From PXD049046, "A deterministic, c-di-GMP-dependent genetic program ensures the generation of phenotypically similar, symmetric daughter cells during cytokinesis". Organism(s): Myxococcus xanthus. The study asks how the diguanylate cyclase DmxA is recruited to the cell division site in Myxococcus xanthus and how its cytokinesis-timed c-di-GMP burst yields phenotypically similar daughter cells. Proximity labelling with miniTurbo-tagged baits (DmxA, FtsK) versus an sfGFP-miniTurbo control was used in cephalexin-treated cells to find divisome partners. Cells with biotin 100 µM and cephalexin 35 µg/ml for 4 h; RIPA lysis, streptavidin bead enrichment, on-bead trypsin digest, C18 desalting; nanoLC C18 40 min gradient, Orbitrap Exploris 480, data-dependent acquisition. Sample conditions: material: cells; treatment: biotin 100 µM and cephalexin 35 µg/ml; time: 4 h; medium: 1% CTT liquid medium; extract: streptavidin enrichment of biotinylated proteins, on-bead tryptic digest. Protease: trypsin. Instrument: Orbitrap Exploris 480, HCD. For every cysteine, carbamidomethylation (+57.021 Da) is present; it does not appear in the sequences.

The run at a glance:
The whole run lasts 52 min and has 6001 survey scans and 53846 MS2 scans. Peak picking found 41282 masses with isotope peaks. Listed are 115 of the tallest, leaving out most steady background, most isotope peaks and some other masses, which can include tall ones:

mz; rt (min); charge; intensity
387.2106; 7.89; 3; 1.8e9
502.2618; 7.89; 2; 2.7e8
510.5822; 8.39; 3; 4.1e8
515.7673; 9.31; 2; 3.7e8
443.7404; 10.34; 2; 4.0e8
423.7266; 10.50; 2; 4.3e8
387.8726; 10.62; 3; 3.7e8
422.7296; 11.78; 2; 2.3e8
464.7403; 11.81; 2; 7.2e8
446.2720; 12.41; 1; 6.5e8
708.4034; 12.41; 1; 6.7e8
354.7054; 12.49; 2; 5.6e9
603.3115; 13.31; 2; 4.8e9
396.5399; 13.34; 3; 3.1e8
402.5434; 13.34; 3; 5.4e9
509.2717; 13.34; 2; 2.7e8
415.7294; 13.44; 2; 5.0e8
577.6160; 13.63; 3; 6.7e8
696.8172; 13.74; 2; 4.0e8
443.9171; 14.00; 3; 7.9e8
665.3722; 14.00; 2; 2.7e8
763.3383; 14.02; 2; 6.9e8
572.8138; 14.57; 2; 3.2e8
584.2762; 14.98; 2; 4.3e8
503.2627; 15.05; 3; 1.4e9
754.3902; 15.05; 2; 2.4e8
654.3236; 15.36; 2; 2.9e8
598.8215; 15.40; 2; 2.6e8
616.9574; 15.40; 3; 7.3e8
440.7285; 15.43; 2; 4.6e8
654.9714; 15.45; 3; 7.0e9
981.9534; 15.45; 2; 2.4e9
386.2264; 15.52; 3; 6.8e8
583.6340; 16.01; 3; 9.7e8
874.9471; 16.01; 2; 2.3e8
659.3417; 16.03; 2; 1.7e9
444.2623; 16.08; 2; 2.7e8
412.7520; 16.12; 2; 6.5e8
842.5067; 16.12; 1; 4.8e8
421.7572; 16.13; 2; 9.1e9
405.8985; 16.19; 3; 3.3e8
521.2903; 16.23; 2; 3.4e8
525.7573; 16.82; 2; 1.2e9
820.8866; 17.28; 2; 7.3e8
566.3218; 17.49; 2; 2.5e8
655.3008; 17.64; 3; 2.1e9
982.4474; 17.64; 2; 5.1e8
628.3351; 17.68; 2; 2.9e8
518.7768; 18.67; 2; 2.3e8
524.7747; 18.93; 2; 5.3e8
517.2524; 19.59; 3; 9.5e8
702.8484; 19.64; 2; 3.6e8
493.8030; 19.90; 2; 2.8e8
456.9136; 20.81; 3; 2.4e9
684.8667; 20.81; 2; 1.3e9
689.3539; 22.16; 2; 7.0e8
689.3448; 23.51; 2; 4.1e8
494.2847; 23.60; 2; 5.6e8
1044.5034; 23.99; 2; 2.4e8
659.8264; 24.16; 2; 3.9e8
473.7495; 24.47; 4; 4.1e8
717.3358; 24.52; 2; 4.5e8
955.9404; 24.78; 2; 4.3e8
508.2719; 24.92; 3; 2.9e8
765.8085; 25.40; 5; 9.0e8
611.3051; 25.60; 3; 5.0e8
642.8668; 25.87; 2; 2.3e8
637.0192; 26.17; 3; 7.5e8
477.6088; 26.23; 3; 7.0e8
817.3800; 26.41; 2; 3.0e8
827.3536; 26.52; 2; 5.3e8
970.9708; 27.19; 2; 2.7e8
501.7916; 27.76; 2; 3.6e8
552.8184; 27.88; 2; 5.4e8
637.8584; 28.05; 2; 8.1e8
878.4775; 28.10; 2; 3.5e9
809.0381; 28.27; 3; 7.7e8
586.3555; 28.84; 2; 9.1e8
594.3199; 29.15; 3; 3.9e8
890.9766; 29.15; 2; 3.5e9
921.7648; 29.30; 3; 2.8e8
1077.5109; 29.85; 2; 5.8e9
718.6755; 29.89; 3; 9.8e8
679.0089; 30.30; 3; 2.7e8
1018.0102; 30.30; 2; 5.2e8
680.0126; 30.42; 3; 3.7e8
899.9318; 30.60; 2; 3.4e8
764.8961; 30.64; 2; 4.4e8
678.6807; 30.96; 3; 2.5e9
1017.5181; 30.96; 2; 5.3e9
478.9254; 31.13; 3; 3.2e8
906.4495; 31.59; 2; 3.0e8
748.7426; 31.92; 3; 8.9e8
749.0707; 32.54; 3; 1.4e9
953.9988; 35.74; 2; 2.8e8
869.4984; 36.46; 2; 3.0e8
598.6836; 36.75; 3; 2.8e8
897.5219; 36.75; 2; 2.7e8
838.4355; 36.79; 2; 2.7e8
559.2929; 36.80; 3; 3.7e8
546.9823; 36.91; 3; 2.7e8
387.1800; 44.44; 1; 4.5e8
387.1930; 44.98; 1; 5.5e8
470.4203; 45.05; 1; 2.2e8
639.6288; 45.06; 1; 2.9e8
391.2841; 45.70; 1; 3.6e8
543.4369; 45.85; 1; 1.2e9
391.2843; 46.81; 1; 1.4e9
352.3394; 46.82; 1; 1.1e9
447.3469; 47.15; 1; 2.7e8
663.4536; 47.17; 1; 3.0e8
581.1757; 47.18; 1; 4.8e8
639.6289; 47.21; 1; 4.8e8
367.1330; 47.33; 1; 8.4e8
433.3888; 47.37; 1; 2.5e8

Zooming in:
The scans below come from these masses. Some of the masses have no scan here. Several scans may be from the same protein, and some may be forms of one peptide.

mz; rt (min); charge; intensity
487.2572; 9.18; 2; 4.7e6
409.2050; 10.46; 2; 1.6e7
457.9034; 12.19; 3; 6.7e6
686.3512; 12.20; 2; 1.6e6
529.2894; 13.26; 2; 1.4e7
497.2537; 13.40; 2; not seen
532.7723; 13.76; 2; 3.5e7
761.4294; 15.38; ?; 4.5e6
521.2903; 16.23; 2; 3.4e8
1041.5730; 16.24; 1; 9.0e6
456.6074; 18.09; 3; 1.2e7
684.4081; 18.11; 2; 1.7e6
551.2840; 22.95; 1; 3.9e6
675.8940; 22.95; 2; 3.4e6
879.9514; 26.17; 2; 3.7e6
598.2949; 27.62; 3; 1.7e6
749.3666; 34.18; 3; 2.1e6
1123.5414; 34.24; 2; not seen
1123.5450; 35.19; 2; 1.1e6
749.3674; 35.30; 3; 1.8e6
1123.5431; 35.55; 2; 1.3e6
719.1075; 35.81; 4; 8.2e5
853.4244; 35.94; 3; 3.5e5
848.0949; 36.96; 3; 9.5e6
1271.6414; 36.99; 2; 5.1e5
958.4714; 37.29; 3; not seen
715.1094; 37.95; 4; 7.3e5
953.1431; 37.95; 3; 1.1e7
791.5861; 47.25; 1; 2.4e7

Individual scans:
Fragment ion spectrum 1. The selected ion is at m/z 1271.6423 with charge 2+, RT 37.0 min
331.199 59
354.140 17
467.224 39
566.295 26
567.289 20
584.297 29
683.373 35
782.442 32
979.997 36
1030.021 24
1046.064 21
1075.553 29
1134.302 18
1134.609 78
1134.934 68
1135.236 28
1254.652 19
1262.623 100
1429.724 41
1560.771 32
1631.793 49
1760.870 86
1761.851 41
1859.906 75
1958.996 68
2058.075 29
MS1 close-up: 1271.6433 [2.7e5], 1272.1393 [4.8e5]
Peptide: EGQGLVVVEAMK[Biotin]MENELKSPK (very low, 35%)
From: Biotin/lipoic acid binding domain protein (MXAN_1110, Q1DDA3), if the peptide is right
Fragment matches: 331.199 is y3, 1075.553 is y9, 1429.724 is y10, 1560.771 is y11, 1631.793 is y12, 1760.870 is y13, 1859.906 is y14, 1958.996 is y15, 979.997 is y15++, 2058.075 is y16, 584.297 is b6, 683.373 is b7, 782.442 is b8, 354.140 is b4-H2O, 467.224 is b5-H2O, 566.295 is b6-H2O, 567.289 is b6-NH3, 1262.623 is p-H2O++

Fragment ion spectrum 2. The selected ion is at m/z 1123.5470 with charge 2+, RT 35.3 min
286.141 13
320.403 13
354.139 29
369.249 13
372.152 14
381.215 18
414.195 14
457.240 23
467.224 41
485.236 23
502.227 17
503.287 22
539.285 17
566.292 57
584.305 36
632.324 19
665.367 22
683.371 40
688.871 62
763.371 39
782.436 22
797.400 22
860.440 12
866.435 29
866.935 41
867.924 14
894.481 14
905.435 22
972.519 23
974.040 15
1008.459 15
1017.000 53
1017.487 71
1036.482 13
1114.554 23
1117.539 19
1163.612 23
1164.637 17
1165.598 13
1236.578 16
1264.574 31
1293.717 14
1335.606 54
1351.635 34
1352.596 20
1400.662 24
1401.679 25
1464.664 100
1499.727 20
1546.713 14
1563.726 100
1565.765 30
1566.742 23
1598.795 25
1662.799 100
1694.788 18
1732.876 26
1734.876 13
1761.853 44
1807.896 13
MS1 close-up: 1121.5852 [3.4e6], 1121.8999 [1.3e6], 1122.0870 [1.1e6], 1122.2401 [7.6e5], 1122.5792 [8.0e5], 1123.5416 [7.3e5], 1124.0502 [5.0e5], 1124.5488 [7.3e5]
Peptide: EGQGLVVVEAM[Oxidation]K[Biotin]MENELK (high, 90%)
From: Biotin/lipoic acid binding domain protein (MXAN_1110, Q1DDA3)
Fragment matches: 503.287 is y4, 632.324 is y5, 763.371 is y6, 1117.539 is y7, 1264.574 is y8, 1335.606 is y9, 1464.664 is y10, 1563.726 is y11, 1662.799 is y12, 1761.853 is y13, 372.152 is b4, 485.236 is b5, 584.305 is b6, 683.371 is b7, 782.436 is b8, 1400.662 is y10-CH4SO, 1499.727 is y11-CH4SO, 1546.713 is y11-NH3, 1598.795 is y12-CH4SO, 354.139 is b4-H2O, 467.224 is b5-H2O, 566.292 is b6-H2O, 665.367 is b7-H2O, 457.240 is a5, 1114.554 is p-H2O++, 369.249 is internal GLVV

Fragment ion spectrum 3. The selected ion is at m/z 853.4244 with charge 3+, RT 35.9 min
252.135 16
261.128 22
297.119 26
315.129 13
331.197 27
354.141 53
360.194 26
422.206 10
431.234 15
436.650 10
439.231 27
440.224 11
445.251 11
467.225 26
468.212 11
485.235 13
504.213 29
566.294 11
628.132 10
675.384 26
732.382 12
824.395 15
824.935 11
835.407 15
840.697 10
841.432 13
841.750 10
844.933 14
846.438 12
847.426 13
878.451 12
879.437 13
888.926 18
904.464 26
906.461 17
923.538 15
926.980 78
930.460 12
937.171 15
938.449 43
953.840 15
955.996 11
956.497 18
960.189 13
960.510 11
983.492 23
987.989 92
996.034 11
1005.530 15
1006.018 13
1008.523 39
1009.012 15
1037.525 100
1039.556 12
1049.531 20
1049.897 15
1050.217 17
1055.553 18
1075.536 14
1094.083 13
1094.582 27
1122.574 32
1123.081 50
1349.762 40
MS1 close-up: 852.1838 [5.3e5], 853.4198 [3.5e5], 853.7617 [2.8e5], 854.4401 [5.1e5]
Peptide: EGQGLVVVEAM[Oxidation]K[Biotin]MENELKSPK (very low, 30%)
From: Biotin/lipoic acid binding domain protein (MXAN_1110, Q1DDA3), if the peptide is right
Fragment matches: 331.197 is y3, 1075.536 is y9, 824.395 is y12++, 888.926 is y13++, 938.449 is y14++, 987.989 is y15++, 1037.525 is y16++, 1094.083 is y17++, 1122.574 is y18++, 315.129 is b3, 485.235 is b5, 297.119 is b3-H2O, 354.141 is b4-H2O, 467.225 is b5-H2O, 468.212 is b5-NH3, 566.294 is b6-H2O, 847.426 is p-H2O+++, 1094.582 is y17++ isotope, 1123.081 is y18++ isotope

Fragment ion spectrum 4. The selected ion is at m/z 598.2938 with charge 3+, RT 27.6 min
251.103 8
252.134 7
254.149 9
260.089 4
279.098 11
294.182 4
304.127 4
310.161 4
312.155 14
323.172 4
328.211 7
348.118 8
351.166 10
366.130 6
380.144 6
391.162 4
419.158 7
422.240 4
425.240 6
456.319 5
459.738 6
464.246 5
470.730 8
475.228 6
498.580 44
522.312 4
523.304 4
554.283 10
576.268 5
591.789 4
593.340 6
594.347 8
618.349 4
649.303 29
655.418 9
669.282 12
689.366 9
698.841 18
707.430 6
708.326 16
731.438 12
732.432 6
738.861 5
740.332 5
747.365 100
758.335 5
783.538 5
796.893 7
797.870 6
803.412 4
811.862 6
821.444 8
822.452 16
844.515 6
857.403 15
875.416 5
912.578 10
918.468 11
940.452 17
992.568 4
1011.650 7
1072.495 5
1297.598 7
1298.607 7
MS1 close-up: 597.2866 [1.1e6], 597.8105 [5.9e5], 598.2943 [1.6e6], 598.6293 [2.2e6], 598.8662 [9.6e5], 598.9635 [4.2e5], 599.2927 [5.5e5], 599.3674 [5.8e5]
Peptide: EAVPVDLEPLGNDQFK with a sodium ion in place of a proton (+21.982 Da) (unlocalised) (high, 90%)
From: Biotin/lipoic acid binding domain protein (MXAN_1110, Q1DDA3)
Fragment matches: 294.182 is y2, 422.240 is y3, 708.326 is y6, 918.468 is y8, 459.738 is y8++, 591.789 is y10++, 1297.598 is y11, 649.303 is y11++, 698.841 is y12++, 747.365 is y13++, 498.580 is y13+++, 796.893 is y14++, 875.416 is b8, 803.412 is y7-H2O, 738.861 is y13-NH3++, 857.403 is b8-H2O, 312.155 is internal PVD, 380.144 is internal DLE[Cation:Na], 391.162 is internal DQF, 425.240 is internal PVDL, 1298.607 is y11 isotope

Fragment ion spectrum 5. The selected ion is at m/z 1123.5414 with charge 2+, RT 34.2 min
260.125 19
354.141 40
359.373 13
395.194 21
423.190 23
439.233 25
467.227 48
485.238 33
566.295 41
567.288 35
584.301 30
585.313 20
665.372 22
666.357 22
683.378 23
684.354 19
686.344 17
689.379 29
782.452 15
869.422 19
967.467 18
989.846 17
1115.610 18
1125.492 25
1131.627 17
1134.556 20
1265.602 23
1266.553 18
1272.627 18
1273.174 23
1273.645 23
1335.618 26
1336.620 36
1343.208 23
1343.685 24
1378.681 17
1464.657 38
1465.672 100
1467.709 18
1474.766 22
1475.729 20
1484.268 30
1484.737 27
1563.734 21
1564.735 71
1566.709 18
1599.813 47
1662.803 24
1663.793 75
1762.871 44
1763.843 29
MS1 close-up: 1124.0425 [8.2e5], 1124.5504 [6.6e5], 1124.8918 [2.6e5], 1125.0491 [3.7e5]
Peptide: EGQGLVVVEAMKM[Oxidation]ENELK[Biotin] (very low, 25%)
From: Biotin/lipoic acid binding domain protein (MXAN_1110, Q1DDA3), if the peptide is right
Fragment matches: 1335.618 is y9, 1464.657 is y10, 1563.734 is y11, 1662.803 is y12, 485.238 is b5, 683.378 is b7, 782.452 is b8, 354.141 is b4-H2O, 467.227 is b5-H2O, 566.295 is b6-H2O, 665.372 is b7-H2O, 666.357 is b7-NH3, 686.344 is b13-NH3++, 1336.620 is y9 isotope

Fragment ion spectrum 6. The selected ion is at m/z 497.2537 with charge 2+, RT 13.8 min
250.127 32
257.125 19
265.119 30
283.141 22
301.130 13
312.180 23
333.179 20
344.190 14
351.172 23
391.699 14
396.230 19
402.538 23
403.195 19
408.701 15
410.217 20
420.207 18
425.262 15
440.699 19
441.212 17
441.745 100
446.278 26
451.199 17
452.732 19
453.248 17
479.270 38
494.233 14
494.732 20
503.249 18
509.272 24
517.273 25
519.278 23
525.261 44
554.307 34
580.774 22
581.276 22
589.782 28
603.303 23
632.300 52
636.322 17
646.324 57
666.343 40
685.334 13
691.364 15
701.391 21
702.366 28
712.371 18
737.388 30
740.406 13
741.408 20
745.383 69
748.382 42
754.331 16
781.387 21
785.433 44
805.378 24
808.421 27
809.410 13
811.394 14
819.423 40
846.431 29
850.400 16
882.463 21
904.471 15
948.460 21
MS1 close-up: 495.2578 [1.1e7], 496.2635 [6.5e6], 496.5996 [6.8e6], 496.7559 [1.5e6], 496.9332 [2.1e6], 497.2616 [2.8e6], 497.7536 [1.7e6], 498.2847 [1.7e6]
Peptide: ANAAFSVEGK (moderate, 80%); FTIDANGQK (very low, 10%)
The evidence is split between these peptides.
From: Biotin/lipoic acid binding domain protein (MXAN_1110, Q1DDA3), if the peptide is right
Fragment matches for the leading candidate: 333.179 is y3, 519.278 is y5, 666.343 is y6, 737.388 is y7, 808.421 is y8, 257.125 is b3, 452.732 is y9-H2O++

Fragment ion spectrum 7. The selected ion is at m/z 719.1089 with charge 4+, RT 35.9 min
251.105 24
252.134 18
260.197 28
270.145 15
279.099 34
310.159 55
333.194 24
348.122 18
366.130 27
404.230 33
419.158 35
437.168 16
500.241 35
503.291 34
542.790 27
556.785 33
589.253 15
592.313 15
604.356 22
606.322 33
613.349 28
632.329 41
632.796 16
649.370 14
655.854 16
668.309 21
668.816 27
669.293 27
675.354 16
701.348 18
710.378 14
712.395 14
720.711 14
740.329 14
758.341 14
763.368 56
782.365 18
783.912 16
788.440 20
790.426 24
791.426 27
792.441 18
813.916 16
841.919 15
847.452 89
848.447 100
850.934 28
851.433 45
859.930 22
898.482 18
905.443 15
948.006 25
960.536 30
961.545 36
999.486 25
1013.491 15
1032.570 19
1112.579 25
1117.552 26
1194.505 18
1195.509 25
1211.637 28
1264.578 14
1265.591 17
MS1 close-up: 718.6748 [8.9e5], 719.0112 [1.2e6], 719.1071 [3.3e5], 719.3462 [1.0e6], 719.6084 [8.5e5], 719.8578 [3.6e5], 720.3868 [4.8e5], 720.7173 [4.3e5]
Relative to scan 2, the neutral mass is about 627.33 Da heavier. The peaks in common include that scan's y4, y5, y6, y7 and y8. Moved by the same mass: that scan's b4 to 999.486 (b10 here), b5 to 1112.579 (b11 here), b6 to 1211.637 (b12 here).
Peptide: VGDEVKEGQGLVVVEAM[Oxidation]K[Biotin]MENELK (high, 90%)
From: Biotin/lipoic acid binding domain protein (MXAN_1110, Q1DDA3)
Fragment matches: 260.197 is y2, 503.291 is y4, 632.329 is y5, 763.368 is y6, 1117.552 is y7, 1264.578 is y8, 632.796 is y8++, 668.309 is y9++, 782.365 is y11++, 500.241 is b5, 999.486 is b10, 1112.579 is b11, 556.785 is b11++, 1211.637 is b12, 606.322 is b12++, 655.854 is b13++, 348.122 is internal EAM[Oxidation], 668.816 is y9++ isotope, 1265.591 is y8 isotope

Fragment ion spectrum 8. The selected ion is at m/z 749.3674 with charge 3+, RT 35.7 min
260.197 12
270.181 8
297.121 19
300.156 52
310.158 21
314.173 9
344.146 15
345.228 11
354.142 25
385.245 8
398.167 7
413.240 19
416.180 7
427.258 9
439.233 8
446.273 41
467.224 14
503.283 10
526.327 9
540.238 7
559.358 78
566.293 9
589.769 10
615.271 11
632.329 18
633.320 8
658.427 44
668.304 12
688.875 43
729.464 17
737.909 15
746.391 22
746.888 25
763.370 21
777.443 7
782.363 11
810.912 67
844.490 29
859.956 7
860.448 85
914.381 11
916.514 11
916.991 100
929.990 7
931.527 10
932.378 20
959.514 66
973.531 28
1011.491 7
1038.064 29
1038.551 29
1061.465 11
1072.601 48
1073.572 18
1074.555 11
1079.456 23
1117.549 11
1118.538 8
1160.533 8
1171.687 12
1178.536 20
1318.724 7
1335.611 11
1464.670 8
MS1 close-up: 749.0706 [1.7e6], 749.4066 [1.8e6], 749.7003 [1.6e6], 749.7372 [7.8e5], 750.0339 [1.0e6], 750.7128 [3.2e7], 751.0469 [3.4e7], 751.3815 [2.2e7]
Peptide: EGQGLVVVEAM[Oxidation]K[Biotin]MENELK (very low, 35%)
From: Biotin/lipoic acid binding domain protein (MXAN_1110, Q1DDA3), if the peptide is right
Fragment matches: 260.197 is y2, 503.283 is y4, 632.329 is y5, 763.370 is y6, 1117.549 is y7, 1335.611 is y9, 668.304 is y9++, 1464.670 is y10, 782.363 is y11++, 297.121 is b3-H2O, 354.142 is b4-H2O, 467.224 is b5-H2O, 566.293 is b6-H2O

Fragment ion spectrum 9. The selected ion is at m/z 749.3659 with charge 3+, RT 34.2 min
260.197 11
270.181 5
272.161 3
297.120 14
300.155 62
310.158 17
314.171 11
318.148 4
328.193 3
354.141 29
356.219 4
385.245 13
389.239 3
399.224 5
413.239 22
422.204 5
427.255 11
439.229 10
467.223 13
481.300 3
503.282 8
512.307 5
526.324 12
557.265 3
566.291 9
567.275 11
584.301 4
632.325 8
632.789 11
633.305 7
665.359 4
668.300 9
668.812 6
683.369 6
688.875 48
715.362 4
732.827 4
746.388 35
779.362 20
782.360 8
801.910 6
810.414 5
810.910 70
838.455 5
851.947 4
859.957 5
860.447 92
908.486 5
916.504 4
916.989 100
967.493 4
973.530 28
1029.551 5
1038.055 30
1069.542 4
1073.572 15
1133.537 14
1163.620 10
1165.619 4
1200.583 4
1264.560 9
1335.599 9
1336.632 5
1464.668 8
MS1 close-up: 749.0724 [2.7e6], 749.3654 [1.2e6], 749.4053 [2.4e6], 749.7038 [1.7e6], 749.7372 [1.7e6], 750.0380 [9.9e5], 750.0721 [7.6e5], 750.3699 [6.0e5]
Same neutral mass as scan 2, in a different charge state. A modification may sit on another residue here, which would move the fragments between the two sites. The peaks in common include scan 2's b6, b7, y4, y5, y8, y9 and y10.
Peptide: EGQGLVVVEAMK[Biotin]M[Oxidation]ENELK (high, 90%)
From: Biotin/lipoic acid binding domain protein (MXAN_1110, Q1DDA3)
Fragment matches: 260.197 is y2, 389.239 is y3, 503.282 is y4, 632.325 is y5, 779.362 is y6, 1133.537 is y7, 567.275 is y7++, 1264.560 is y8, 632.789 is y8++, 1335.599 is y9, 668.300 is y9++, 1464.668 is y10, 732.827 is y10++, 782.360 is y11++, 584.301 is b6, 683.369 is b7, 715.362 is y6-CH4SO, 297.120 is b3-H2O, 354.141 is b4-H2O, 467.223 is b5-H2O, 566.291 is b6-H2O, 665.359 is b7-H2O, 270.181 is internal GLV, 300.155 is internal VEA, 399.224 is internal VVEA, 427.255 is internal VVVE

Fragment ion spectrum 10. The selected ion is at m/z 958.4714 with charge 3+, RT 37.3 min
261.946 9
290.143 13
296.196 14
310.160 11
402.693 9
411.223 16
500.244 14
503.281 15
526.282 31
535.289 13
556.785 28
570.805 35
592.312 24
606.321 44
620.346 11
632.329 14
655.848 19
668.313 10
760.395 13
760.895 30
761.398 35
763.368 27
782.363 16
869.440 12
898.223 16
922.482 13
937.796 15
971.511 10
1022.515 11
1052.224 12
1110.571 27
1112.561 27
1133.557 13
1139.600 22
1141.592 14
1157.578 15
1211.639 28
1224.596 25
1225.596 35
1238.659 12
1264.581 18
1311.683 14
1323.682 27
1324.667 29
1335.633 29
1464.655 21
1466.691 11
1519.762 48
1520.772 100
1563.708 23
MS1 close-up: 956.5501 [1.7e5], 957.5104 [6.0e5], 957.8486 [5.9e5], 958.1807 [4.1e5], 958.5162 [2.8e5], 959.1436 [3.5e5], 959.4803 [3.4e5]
Peptide: VGDEVKEGQGLVVVEAM[Oxidation]K[Biotin]MENELK (very low, 35%)
From: Biotin/lipoic acid binding domain protein (MXAN_1110, Q1DDA3), if the peptide is right
Fragment matches: 503.281 is y4, 632.329 is y5, 763.368 is y6, 1264.581 is y8, 1335.633 is y9, 668.313 is y9++, 1464.655 is y10, 1563.708 is y11, 782.363 is y11++, 500.244 is b5, 1112.561 is b11, 556.785 is b11++, 1211.639 is b12, 606.321 is b12++, 655.848 is b13++, 760.895 is b15-H2O++, 761.398 is b15-NH3++

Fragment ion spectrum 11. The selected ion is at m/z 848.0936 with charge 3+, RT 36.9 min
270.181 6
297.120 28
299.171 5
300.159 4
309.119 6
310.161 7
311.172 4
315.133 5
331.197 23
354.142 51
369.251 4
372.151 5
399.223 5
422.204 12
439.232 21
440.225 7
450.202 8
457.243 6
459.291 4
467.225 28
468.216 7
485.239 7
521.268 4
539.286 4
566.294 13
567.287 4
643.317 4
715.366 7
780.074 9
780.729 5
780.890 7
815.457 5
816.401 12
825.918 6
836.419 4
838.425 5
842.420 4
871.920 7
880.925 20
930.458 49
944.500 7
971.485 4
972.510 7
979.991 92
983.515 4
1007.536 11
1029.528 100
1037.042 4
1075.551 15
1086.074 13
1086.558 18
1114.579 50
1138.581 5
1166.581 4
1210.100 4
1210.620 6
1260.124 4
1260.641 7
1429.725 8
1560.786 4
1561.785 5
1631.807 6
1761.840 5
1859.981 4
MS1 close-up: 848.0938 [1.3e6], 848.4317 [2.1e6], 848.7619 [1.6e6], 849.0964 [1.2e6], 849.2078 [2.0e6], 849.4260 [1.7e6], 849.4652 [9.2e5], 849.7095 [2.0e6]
Relative to scan 2, this peptide measures about 296.18 Da heavier. Recurring here: scan 2's b4 and b5. Moved by the same mass: that scan's y8 to 1560.786 (y11 here), y9 to 1631.807 (y12 here).
Peptide: EGQGLVVVEAMK[Biotin]MENELKSPK (high, 90%)
From: Biotin/lipoic acid binding domain protein (MXAN_1110, Q1DDA3)
Fragment matches: 331.197 is y3, 459.291 is y4, 815.457 is y7, 944.500 is y8, 1075.551 is y9, 1429.725 is y10, 715.366 is y10++, 1560.786 is y11, 780.890 is y11++, 1631.807 is y12, 816.401 is y12++, 880.925 is y13++, 930.458 is y14++, 979.991 is y15++, 1029.528 is y16++, 1086.074 is y17++, 1114.579 is y18++, 315.133 is b3, 372.151 is b4, 485.239 is b5, 399.223 is y7-H2O++, 871.920 is y13-H2O++, 971.485 is y15-NH3++, 297.120 is b3-H2O, 354.142 is b4-H2O, 467.225 is b5-H2O, 468.216 is b5-NH3, 566.294 is b6-H2O, 567.287 is b6-NH3, 457.243 is a5, 842.420 is p-NH3+++, 270.181 is internal GLV, 299.171 is internal QGL, 300.159 is internal VEA, 369.251 is internal GLVV, 1561.785 is y11 isotope

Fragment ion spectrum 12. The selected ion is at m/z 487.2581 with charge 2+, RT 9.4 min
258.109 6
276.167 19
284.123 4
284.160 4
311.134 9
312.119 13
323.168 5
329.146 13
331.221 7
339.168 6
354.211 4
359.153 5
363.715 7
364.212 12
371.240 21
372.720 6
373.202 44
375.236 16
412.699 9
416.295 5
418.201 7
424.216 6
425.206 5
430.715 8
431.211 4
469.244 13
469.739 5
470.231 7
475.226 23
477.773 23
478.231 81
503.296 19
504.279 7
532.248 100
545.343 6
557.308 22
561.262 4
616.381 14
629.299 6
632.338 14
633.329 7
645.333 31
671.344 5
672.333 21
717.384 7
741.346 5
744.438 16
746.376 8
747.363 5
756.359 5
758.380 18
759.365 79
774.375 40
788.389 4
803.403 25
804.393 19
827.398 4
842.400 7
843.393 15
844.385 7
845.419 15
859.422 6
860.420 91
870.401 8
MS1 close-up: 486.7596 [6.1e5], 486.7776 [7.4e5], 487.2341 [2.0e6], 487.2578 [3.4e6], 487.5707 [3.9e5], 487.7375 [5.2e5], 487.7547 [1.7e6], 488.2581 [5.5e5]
Peptide: IDVADERR (high, 90%)
From: Biotin/lipoic acid binding domain protein (MXAN_1110, Q1DDA3)
Fragment matches: 331.221 is y2, 373.202 is y6++, 860.420 is y7, 430.715 is y7++, 629.299 is y5-NH3, 842.400 is y7-H2O, 843.393 is y7-NH3
Probable second peptide in the scan: QAELGGGADR/2 at m/z 487.23, with 329.146 is b3, 418.201 is y4, 475.226 is y5, 532.248 is y6, 645.333 is y7, 774.375 is y8

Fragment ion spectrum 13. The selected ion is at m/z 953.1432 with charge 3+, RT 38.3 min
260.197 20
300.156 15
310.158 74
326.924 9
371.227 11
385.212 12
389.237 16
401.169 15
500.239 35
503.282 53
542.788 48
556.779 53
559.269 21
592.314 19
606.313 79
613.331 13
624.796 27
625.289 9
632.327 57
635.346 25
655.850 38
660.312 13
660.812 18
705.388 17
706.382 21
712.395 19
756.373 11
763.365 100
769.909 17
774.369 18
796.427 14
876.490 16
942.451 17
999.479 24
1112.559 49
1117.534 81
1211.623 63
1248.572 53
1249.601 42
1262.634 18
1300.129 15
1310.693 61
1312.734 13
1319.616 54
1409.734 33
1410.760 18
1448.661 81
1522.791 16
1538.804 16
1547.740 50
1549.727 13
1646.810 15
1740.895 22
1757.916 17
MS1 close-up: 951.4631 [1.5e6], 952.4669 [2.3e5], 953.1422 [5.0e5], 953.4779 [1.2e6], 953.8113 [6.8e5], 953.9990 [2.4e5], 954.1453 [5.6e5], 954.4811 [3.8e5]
Against scan 7, the neutral mass is about 16.00 Da lighter. Shared peaks include scan 7's b12, b12++, b13++, y2, y4, y5, y6 and y7. Moved by the same mass, divided by the ion's charge: that scan's y8 to 1248.572, y8++ to 624.796, y9++ to 660.312, y11++ to 774.369.
Peptide: VGDEVKEGQGLVVVEAMK[Biotin]MENELK (high, 90%)
From: Biotin/lipoic acid binding domain protein (MXAN_1110, Q1DDA3)
Fragment matches: 260.197 is y2, 389.237 is y3, 503.282 is y4, 632.327 is y5, 763.365 is y6, 1117.534 is y7, 559.269 is y7++, 1248.572 is y8, 624.796 is y8++, 1319.616 is y9, 660.312 is y9++, 1448.661 is y10, 1547.740 is y11, 774.369 is y11++, 1646.810 is y12, 401.169 is b4, 500.239 is b5, 942.451 is b9, 999.479 is b10, 1112.559 is b11, 556.779 is b11++, 1211.623 is b12, 606.313 is b12++, 1310.693 is b13, 655.850 is b13++, 705.388 is b14++, 1538.804 is b15, 769.909 is b15++, 1740.895 is b17, 371.227 is y3-H2O, 796.427 is b16-H2O++, 300.156 is internal VEA, 660.812 is y9++ isotope

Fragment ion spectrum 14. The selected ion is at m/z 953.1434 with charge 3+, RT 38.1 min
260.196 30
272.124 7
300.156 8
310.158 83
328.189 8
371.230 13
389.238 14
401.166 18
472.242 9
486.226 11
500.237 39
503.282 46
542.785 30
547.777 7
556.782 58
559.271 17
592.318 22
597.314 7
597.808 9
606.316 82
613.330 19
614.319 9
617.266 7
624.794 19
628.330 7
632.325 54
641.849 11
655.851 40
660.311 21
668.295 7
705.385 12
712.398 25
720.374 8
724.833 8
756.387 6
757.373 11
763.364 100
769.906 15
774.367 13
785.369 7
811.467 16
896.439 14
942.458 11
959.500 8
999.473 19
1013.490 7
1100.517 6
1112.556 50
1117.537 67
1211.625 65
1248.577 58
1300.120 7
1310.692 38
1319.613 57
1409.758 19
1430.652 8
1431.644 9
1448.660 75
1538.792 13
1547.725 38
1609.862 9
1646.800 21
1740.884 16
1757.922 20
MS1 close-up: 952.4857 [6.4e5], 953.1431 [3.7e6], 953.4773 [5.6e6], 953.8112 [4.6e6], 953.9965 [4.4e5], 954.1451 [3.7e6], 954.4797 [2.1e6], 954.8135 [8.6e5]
The same precursor as scan 13 and at about the same time. Shared peaks include scan 13's y8, y8++, y9, y9++, y10, y11, y11++ and y12.
Peptide: VGDEVKEGQGLVVVEAMK[Biotin]MENELK (high, 90%)
From: Biotin/lipoic acid binding domain protein (MXAN_1110, Q1DDA3)
Fragment matches: 260.196 is y2, 389.238 is y3, 503.282 is y4, 632.325 is y5, 763.364 is y6, 1117.537 is y7, 559.271 is y7++, 1248.577 is y8, 624.794 is y8++, 1319.613 is y9, 660.311 is y9++, 1448.660 is y10, 724.833 is y10++, 1547.725 is y11, 774.367 is y11++, 1646.800 is y12, 272.124 is b3, 401.166 is b4, 500.237 is b5, 628.330 is b6, 757.373 is b7, 942.458 is b9, 999.473 is b10, 1112.556 is b11, 556.782 is b11++, 1211.625 is b12, 606.316 is b12++, 1310.692 is b13, 655.851 is b13++, 1409.758 is b14, 705.385 is b14++, 1538.792 is b15, 769.906 is b15++, 1740.884 is b17, 371.230 is y3-H2O, 614.319 is y5-H2O, 1100.517 is y7-NH3, 1430.652 is y10-H2O, 547.777 is b11-H2O++, 597.314 is b12-H2O++, 597.808 is b12-NH3++, 472.242 is a5, 300.156 is internal VEA, 328.189 is internal VVE, 1431.644 is y10-H2O isotope

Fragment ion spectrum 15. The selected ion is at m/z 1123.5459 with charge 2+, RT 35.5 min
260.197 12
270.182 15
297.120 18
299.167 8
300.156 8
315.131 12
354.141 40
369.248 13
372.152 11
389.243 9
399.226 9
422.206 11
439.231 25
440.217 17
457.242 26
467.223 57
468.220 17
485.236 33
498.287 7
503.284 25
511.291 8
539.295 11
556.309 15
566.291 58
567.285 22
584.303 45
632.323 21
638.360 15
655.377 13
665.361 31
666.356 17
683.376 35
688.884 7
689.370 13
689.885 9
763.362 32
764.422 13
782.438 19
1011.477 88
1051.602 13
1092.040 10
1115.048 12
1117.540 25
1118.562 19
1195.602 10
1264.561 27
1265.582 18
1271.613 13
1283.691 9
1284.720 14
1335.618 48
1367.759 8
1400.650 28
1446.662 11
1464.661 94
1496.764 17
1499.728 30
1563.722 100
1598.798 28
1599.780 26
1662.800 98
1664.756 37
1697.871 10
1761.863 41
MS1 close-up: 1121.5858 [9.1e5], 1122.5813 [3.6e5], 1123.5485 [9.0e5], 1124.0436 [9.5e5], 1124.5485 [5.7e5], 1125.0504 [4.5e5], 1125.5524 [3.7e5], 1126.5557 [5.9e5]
The same neutral mass as scan 9, in a different charge state. A modification may sit on another residue here, which would move the fragments between the two sites. Shared peaks include scan 9's b7, y2, y3, y4, y5, y8, y9 and y10.
Peptide: EGQGLVVVEAM[Oxidation]K[Biotin]MENELK (high, 90%)
From: Biotin/lipoic acid binding domain protein (MXAN_1110, Q1DDA3)
Fragment matches: 260.197 is y2, 389.243 is y3, 503.284 is y4, 632.323 is y5, 763.362 is y6, 1117.540 is y7, 1264.561 is y8, 1335.618 is y9, 1464.661 is y10, 1563.722 is y11, 1662.800 is y12, 1761.863 is y13, 315.131 is b3, 372.152 is b4, 485.236 is b5, 584.303 is b6, 683.376 is b7, 782.438 is b8, 1271.613 is y9-CH4SO, 1400.650 is y10-CH4SO, 1446.662 is y10-H2O, 1499.728 is y11-CH4SO, 1598.798 is y12-CH4SO, 1697.871 is y13-CH4SO, 297.120 is b3-H2O, 354.141 is b4-H2O, 467.223 is b5-H2O, 566.291 is b6-H2O, 567.285 is b6-NH3, 665.361 is b7-H2O, 666.356 is b7-NH3, 764.422 is b8-H2O, 457.242 is a5, 556.309 is a6, 655.377 is a7, 1115.048 is p-NH3++, 270.182 is internal GLV, 300.156 is internal VEA, 369.248 is internal GLVV, 399.226 is internal VVEA

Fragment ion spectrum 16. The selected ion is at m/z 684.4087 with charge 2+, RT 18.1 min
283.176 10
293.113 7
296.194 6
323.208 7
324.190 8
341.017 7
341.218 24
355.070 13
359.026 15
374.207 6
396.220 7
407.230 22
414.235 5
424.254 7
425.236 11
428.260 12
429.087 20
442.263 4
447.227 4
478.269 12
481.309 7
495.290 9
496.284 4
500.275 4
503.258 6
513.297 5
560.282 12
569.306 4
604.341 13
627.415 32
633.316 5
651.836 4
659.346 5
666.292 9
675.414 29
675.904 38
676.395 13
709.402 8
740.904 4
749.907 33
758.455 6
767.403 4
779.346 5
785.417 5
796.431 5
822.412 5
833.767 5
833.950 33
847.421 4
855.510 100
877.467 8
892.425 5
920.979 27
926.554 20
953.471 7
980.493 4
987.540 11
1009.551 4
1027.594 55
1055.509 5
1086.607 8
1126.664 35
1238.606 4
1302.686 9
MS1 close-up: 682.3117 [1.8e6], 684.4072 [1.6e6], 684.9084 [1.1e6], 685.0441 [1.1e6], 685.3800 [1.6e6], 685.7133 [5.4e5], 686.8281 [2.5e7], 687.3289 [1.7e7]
Peptide: QLVTAPMPGKVVK (very high, 99%)
From: Biotin/lipoic acid binding domain protein (MXAN_1110, Q1DDA3)
Fragment matches: 627.415 is y6, 758.455 is y7, 855.510 is y8, 428.260 is y8++, 926.554 is y9, 1027.594 is y10, 1126.664 is y11, 341.218 is b3, 442.263 is b4, 513.297 is b5, 323.208 is b3-H2O, 324.190 is b3-NH3, 424.254 is b4-H2O, 425.236 is b4-NH3, 495.290 is b5-H2O, 496.284 is b5-NH3, 877.467 is b9-H2O, 675.414 is p-H2O++, 675.904 is p-NH3++, 283.176 is internal PGK, 481.309 is internal PGKVV

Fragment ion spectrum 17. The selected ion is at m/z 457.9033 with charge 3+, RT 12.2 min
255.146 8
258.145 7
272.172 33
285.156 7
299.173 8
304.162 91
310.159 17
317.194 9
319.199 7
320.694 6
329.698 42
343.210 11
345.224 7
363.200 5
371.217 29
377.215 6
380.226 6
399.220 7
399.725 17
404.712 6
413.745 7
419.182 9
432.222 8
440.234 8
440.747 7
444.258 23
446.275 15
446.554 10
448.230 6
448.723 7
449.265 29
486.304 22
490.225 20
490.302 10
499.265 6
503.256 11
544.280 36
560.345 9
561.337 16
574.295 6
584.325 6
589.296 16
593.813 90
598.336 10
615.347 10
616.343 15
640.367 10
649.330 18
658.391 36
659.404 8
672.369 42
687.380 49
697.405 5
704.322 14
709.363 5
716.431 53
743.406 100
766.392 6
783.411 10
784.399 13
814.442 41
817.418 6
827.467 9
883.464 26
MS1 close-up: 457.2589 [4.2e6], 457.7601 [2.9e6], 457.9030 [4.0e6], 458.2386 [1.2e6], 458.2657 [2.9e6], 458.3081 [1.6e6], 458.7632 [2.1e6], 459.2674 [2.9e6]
Peptide: GQVNRIDVADER (very high, 99%)
From: Biotin/lipoic acid binding domain protein (MXAN_1110, Q1DDA3)
Fragment matches: 304.162 is y2, 490.225 is y4, 589.296 is y5, 704.322 is y6, 544.280 is y9++, 593.813 is y10++, 285.156 is b3, 783.411 is b7, 649.330 is y11-NH3++, 766.392 is b7-NH3, 499.265 is internal NRID
Probable second peptide in the scan: VAAGETLPR/2 at m/z 457.26, with 272.172 is y2, 299.173 is b4, 486.304 is y4, 615.347 is y5, 672.369 is y6, 743.406 is y7, 814.442 is y8

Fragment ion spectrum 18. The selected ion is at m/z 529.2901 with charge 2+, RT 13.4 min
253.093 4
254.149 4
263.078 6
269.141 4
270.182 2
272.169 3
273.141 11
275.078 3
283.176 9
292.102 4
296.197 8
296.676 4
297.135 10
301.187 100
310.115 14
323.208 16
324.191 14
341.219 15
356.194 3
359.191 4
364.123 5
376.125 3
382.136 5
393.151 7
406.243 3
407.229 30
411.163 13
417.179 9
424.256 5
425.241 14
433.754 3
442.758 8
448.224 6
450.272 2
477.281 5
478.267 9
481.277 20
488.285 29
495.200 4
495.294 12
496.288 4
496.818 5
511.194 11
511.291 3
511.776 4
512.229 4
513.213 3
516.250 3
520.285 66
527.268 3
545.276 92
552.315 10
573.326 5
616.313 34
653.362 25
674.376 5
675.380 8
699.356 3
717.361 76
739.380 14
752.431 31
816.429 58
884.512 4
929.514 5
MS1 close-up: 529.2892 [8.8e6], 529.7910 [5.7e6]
Against scan 16, the neutral mass is about 310.24 Da lighter. The peaks in common include that scan's b3. Shifted by that mass, divided by the ion's charge: that scan's y7 to 448.224 (y4 here), y8 to 545.276 (y5 here), y8++ to 273.141 (y5++ here), y9 to 616.313 (y6 here), y10 to 717.361 (y7 here).
Peptide: QLVTAPM[Oxidation]PGK (very high, 99%)
From: Biotin/lipoic acid binding domain protein (MXAN_1110, Q1DDA3)
Fragment matches: 301.187 is y3, 448.224 is y4, 545.276 is y5, 273.141 is y5++, 616.313 is y6, 717.361 is y7, 816.429 is y8, 929.514 is y9, 341.219 is b3, 283.176 is y3-H2O, 481.277 is y5-CH4SO, 552.315 is y6-CH4SO, 653.362 is y7-CH4SO, 699.356 is y7-H2O, 752.431 is y8-CH4SO, 323.208 is b3-H2O, 324.191 is b3-NH3, 424.256 is b4-H2O, 425.241 is b4-NH3, 495.294 is b5-H2O, 739.380 is b7-H2O, 520.285 is p-H2O++, 417.179 is internal TAPM[Oxidation]

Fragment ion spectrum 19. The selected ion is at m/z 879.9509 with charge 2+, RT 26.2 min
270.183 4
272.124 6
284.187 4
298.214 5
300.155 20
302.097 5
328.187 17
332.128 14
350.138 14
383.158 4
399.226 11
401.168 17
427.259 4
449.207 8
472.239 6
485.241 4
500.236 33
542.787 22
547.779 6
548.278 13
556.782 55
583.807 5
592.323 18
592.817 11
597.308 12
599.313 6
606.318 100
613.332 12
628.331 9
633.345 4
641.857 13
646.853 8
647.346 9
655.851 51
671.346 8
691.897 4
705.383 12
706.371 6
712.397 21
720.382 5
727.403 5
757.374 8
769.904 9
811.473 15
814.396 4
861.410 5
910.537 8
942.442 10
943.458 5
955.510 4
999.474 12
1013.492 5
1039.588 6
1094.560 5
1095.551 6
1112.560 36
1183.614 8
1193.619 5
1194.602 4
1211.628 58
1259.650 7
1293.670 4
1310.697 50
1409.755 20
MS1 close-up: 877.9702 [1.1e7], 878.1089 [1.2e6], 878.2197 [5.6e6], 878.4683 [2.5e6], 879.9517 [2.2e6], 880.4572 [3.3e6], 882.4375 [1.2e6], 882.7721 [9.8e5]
Compared with scan 13, the neutral mass is about 1098.52 Da lighter. The peaks in common include that scan's b11, b11++, b12, b12++, b13, b13++, b14++ and b15++. Shifted by that mass: scan 13's y10 to 350.138 (y3 here), y12 to 548.278 (y5 here).
Peptide: VGDEVKEGQGLVVVEAM (very high, 99%)
From: Biotin/lipoic acid binding domain protein (MXAN_1110, Q1DDA3)
Fragment matches: 350.138 is y3, 449.207 is y4, 548.278 is y5, 647.346 is y6, 272.124 is b3, 401.168 is b4, 500.236 is b5, 628.331 is b6, 757.374 is b7, 814.396 is b8, 999.474 is b10, 1112.560 is b11, 556.782 is b11++, 1211.628 is b12, 606.318 is b12++, 1310.697 is b13, 655.851 is b13++, 1409.755 is b14, 705.383 is b14++, 769.904 is b15++, 332.128 is y3-H2O, 383.158 is b4-H2O, 547.779 is b11-H2O++, 1193.619 is b12-H2O, 1194.602 is b12-NH3, 597.308 is b12-H2O++, 1293.670 is b13-NH3, 646.853 is b13-H2O++, 472.239 is a5, 270.183 is internal GLV, 298.214 is internal VVV, 300.155 is internal VEA, 302.097 is internal GDE, 328.187 is internal VVE, 399.226 is internal VVEA

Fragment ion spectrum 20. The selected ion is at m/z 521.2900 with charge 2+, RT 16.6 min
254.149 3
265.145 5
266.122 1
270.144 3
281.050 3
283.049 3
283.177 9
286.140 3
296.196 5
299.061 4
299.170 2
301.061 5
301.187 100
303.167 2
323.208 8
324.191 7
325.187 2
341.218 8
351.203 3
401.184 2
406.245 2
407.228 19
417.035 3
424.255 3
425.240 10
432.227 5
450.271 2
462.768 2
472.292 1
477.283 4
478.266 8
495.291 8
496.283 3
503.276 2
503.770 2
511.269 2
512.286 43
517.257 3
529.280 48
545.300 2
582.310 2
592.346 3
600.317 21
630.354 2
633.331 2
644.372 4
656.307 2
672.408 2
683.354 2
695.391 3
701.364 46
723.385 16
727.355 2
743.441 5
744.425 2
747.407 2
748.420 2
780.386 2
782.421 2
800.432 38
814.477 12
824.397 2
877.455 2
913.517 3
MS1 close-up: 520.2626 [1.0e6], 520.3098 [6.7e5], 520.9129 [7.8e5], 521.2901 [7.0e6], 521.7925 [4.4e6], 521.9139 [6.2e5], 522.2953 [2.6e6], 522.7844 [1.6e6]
Against scan 18, the neutral mass is about 16.00 Da lighter. Shared peaks include that scan's b3 and y3. Shifted by that mass, divided by the ion's charge: scan 18's y4 to 432.227, y5 to 529.280, y5++ to 265.145, y6 to 600.317, y7 to 701.364.
Peptide: QLVTAPMPGK (very high, 99%)
From: Biotin/lipoic acid binding domain protein (MXAN_1110, Q1DDA3)
Fragment matches: 301.187 is y3, 432.227 is y4, 529.280 is y5, 265.145 is y5++, 600.317 is y6, 701.364 is y7, 800.432 is y8, 913.517 is y9, 341.218 is b3, 283.177 is y3-H2O, 683.354 is y7-H2O, 782.421 is y8-H2O, 323.208 is b3-H2O, 324.191 is b3-NH3, 424.255 is b4-H2O, 425.240 is b4-NH3, 495.291 is b5-H2O, 592.346 is b6-H2O, 723.385 is b7-H2O, 877.455 is b9-H2O, 512.286 is p-H2O++, 270.144 is internal TAP, 401.184 is internal TAPM

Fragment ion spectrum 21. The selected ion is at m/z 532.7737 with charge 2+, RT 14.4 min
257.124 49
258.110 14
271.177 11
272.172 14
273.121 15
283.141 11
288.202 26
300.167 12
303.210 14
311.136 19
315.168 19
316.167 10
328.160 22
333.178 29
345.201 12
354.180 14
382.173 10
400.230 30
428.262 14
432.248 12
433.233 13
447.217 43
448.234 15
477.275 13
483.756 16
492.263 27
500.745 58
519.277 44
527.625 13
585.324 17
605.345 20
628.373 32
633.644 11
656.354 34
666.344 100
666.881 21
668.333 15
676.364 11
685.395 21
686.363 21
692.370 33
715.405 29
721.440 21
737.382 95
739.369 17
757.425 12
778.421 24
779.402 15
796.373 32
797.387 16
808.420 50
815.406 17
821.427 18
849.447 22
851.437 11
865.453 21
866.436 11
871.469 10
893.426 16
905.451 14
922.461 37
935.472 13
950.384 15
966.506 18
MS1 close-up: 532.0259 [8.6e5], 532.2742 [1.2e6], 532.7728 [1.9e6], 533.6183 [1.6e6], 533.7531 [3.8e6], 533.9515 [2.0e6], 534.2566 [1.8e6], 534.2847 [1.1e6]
Peptide: AANAAFSVEGK (very high, 99%)
From: Biotin/lipoic acid binding domain protein (MXAN_1110, Q1DDA3)
Fragment matches: 333.178 is y3, 432.248 is y4, 519.277 is y5, 666.344 is y6, 737.382 is y7, 808.420 is y8, 922.461 is y9, 257.124 is b3, 328.160 is b4, 315.168 is y3-H2O, 311.136 is b4-NH3, 382.173 is b5-NH3, 300.167 is a4

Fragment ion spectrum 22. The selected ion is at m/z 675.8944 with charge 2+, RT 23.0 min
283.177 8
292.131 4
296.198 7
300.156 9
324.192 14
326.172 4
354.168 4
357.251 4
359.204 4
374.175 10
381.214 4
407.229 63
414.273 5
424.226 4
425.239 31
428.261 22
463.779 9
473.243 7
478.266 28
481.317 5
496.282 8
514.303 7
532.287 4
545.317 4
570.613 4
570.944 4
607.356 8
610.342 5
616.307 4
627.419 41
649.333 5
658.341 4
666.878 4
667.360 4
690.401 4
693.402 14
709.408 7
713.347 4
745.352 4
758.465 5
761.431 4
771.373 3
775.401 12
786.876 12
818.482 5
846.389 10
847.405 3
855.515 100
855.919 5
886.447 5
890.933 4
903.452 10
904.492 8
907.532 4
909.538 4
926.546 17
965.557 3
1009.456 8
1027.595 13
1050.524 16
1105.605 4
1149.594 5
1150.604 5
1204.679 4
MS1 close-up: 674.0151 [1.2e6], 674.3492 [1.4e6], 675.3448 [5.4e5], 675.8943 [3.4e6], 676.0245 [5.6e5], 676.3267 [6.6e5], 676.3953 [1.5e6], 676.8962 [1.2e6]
Relative to scan 16, the neutral mass is about 17.03 Da lighter. The peaks in common include scan 16's y6, y7, y8, y8++, y9 and y10. Shifted by that mass: that scan's b3 to 324.192, b4 to 425.239.
Peptide: [Gln->pyro-Glu]-QLVTAPMPGKVVK (very high, 99%)
From: Biotin/lipoic acid binding domain protein (MXAN_1110, Q1DDA3)
Fragment matches: 627.419 is y6, 758.465 is y7, 855.515 is y8, 428.261 is y8++, 926.546 is y9, 463.779 is y9++, 1027.595 is y10, 514.303 is y10++, 324.192 is b3, 425.239 is b4, 496.282 is b5, 1105.605 is b11, 1204.679 is b12, 407.229 is b4-H2O, 478.266 is b5-H2O, 296.198 is a3, 283.177 is internal PGK, 481.317 is internal PGKVV, 610.342 is internal PMPGKV
Probable second peptide in the scan: LLSHGVPVTIYTEQEPSR/3 at m/z 676.03, with 359.204 is y3, 607.356 is b6, 616.307 is y5, 745.352 is y6, 1009.456 is y8

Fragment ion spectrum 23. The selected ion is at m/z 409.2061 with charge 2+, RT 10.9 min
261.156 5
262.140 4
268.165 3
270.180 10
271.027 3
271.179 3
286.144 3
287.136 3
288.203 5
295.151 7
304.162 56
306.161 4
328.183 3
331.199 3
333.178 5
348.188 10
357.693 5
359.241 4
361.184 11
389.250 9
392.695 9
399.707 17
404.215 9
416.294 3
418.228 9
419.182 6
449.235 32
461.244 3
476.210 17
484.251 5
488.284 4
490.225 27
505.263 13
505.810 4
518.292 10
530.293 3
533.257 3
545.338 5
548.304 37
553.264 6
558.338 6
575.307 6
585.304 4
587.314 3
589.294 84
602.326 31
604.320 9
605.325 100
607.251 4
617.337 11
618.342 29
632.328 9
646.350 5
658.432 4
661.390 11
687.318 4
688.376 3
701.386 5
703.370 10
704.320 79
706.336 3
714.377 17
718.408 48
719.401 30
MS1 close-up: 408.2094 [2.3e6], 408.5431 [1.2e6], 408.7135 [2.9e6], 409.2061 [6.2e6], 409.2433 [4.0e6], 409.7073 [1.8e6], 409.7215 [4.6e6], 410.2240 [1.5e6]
Against scan 17, the neutral mass is about 554.29 Da lighter. Shared peaks include scan 17's y2, y4, y5 and y6.
Peptide: IDVADER (high, 95%)
From: Biotin/lipoic acid binding domain protein (MXAN_1110, Q1DDA3)
Fragment matches: 304.162 is y2, 490.225 is y4, 589.294 is y5, 295.151 is y5++, 704.320 is y6, 328.183 is b3, 287.136 is y2-NH3, 286.144 is y5-H2O++
Probable second peptide in the scan: VGIVTSNK/2 at m/z 409.24, with 261.156 is y2, 270.180 is b3, 348.188 is y3, 449.235 is y4, 548.304 is y5, 661.390 is y6, 718.408 is y7

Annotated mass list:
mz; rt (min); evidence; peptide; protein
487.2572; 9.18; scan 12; IDVADERR; Biotin/lipoic acid binding domain protein (Q1DDA3)
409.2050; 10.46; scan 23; IDVADER; Biotin/lipoic acid binding domain protein (Q1DDA3)
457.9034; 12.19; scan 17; GQVNRIDVADER; Biotin/lipoic acid binding domain protein (Q1DDA3)
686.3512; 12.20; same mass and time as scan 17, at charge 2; GQVNRIDVADER; Biotin/lipoic acid binding domain protein (Q1DDA3)
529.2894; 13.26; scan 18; QLVTAPM[Oxidation]PGK; Biotin/lipoic acid binding domain protein (Q1DDA3)
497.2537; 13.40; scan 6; ANAAFSVEGK (uncertain); Biotin/lipoic acid binding domain protein (Q1DDA3), if the peptide is right
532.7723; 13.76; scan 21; AANAAFSVEGK; Biotin/lipoic acid binding domain protein (Q1DDA3)
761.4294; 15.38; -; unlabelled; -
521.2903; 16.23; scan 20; QLVTAPMPGK; Biotin/lipoic acid binding domain protein (Q1DDA3)
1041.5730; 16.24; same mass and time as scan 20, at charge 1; QLVTAPMPGK; Biotin/lipoic acid binding domain protein (Q1DDA3)
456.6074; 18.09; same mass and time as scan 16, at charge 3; QLVTAPMPGKVVK; Biotin/lipoic acid binding domain protein (Q1DDA3)
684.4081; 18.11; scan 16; QLVTAPMPGKVVK; Biotin/lipoic acid binding domain protein (Q1DDA3)
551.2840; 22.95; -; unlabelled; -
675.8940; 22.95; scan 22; [Gln->pyro-Glu]-QLVTAPMPGKVVK; Biotin/lipoic acid binding domain protein (Q1DDA3)
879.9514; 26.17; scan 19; VGDEVKEGQGLVVVEAM; Biotin/lipoic acid binding domain protein (Q1DDA3)
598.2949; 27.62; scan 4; EAVPVDLEPLGNDQFK, carrying a sodium ion in place of a proton (+21.982 Da) at an undetermined site; Biotin/lipoic acid binding domain protein (Q1DDA3)
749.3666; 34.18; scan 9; EGQGLVVVEAMK[Biotin]M[Oxidation]ENELK; Biotin/lipoic acid binding domain protein (Q1DDA3)
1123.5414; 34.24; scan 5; EGQGLVVVEAMKM[Oxidation]ENELK[Biotin] (only a guess); Biotin/lipoic acid binding domain protein (Q1DDA3), if the peptide is right
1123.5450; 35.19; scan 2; EGQGLVVVEAM[Oxidation]K[Biotin]MENELK; Biotin/lipoic acid binding domain protein (Q1DDA3)
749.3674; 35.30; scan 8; EGQGLVVVEAM[Oxidation]K[Biotin]MENELK (only a guess); Biotin/lipoic acid binding domain protein (Q1DDA3), if the peptide is right
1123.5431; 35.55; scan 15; EGQGLVVVEAM[Oxidation]K[Biotin]MENELK; Biotin/lipoic acid binding domain protein (Q1DDA3)
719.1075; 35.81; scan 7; VGDEVKEGQGLVVVEAM[Oxidation]K[Biotin]MENELK; Biotin/lipoic acid binding domain protein (Q1DDA3)
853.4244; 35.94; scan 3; EGQGLVVVEAM[Oxidation]K[Biotin]MENELKSPK (only a guess); Biotin/lipoic acid binding domain protein (Q1DDA3), if the peptide is right
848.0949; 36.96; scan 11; EGQGLVVVEAMK[Biotin]MENELKSPK; Biotin/lipoic acid binding domain protein (Q1DDA3)
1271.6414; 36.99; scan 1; EGQGLVVVEAMK[Biotin]MENELKSPK (only a guess); Biotin/lipoic acid binding domain protein (Q1DDA3), if the peptide is right
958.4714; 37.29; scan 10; VGDEVKEGQGLVVVEAM[Oxidation]K[Biotin]MENELK (only a guess); Biotin/lipoic acid binding domain protein (Q1DDA3), if the peptide is right
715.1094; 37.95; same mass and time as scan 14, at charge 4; VGDEVKEGQGLVVVEAMK[Biotin]MENELK; Biotin/lipoic acid binding domain protein (Q1DDA3)
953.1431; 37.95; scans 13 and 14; VGDEVKEGQGLVVVEAMK[Biotin]MENELK; Biotin/lipoic acid binding domain protein (Q1DDA3)
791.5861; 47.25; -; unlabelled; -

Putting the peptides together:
- Scans 2, 4, 7, 9, 11, 12, 13, 14, 15, 16, 17, 18, 19, 20, 21, 22 and 23: 11 peptides of Biotin/lipoic acid binding domain protein (MXAN_1110, Q1DDA3). These scans cover residues 12-27, 73-85, 90-113 and 118-144 of its 169 residues. Scans 1, 3, 5, 6, 8 and 10 may belong here too.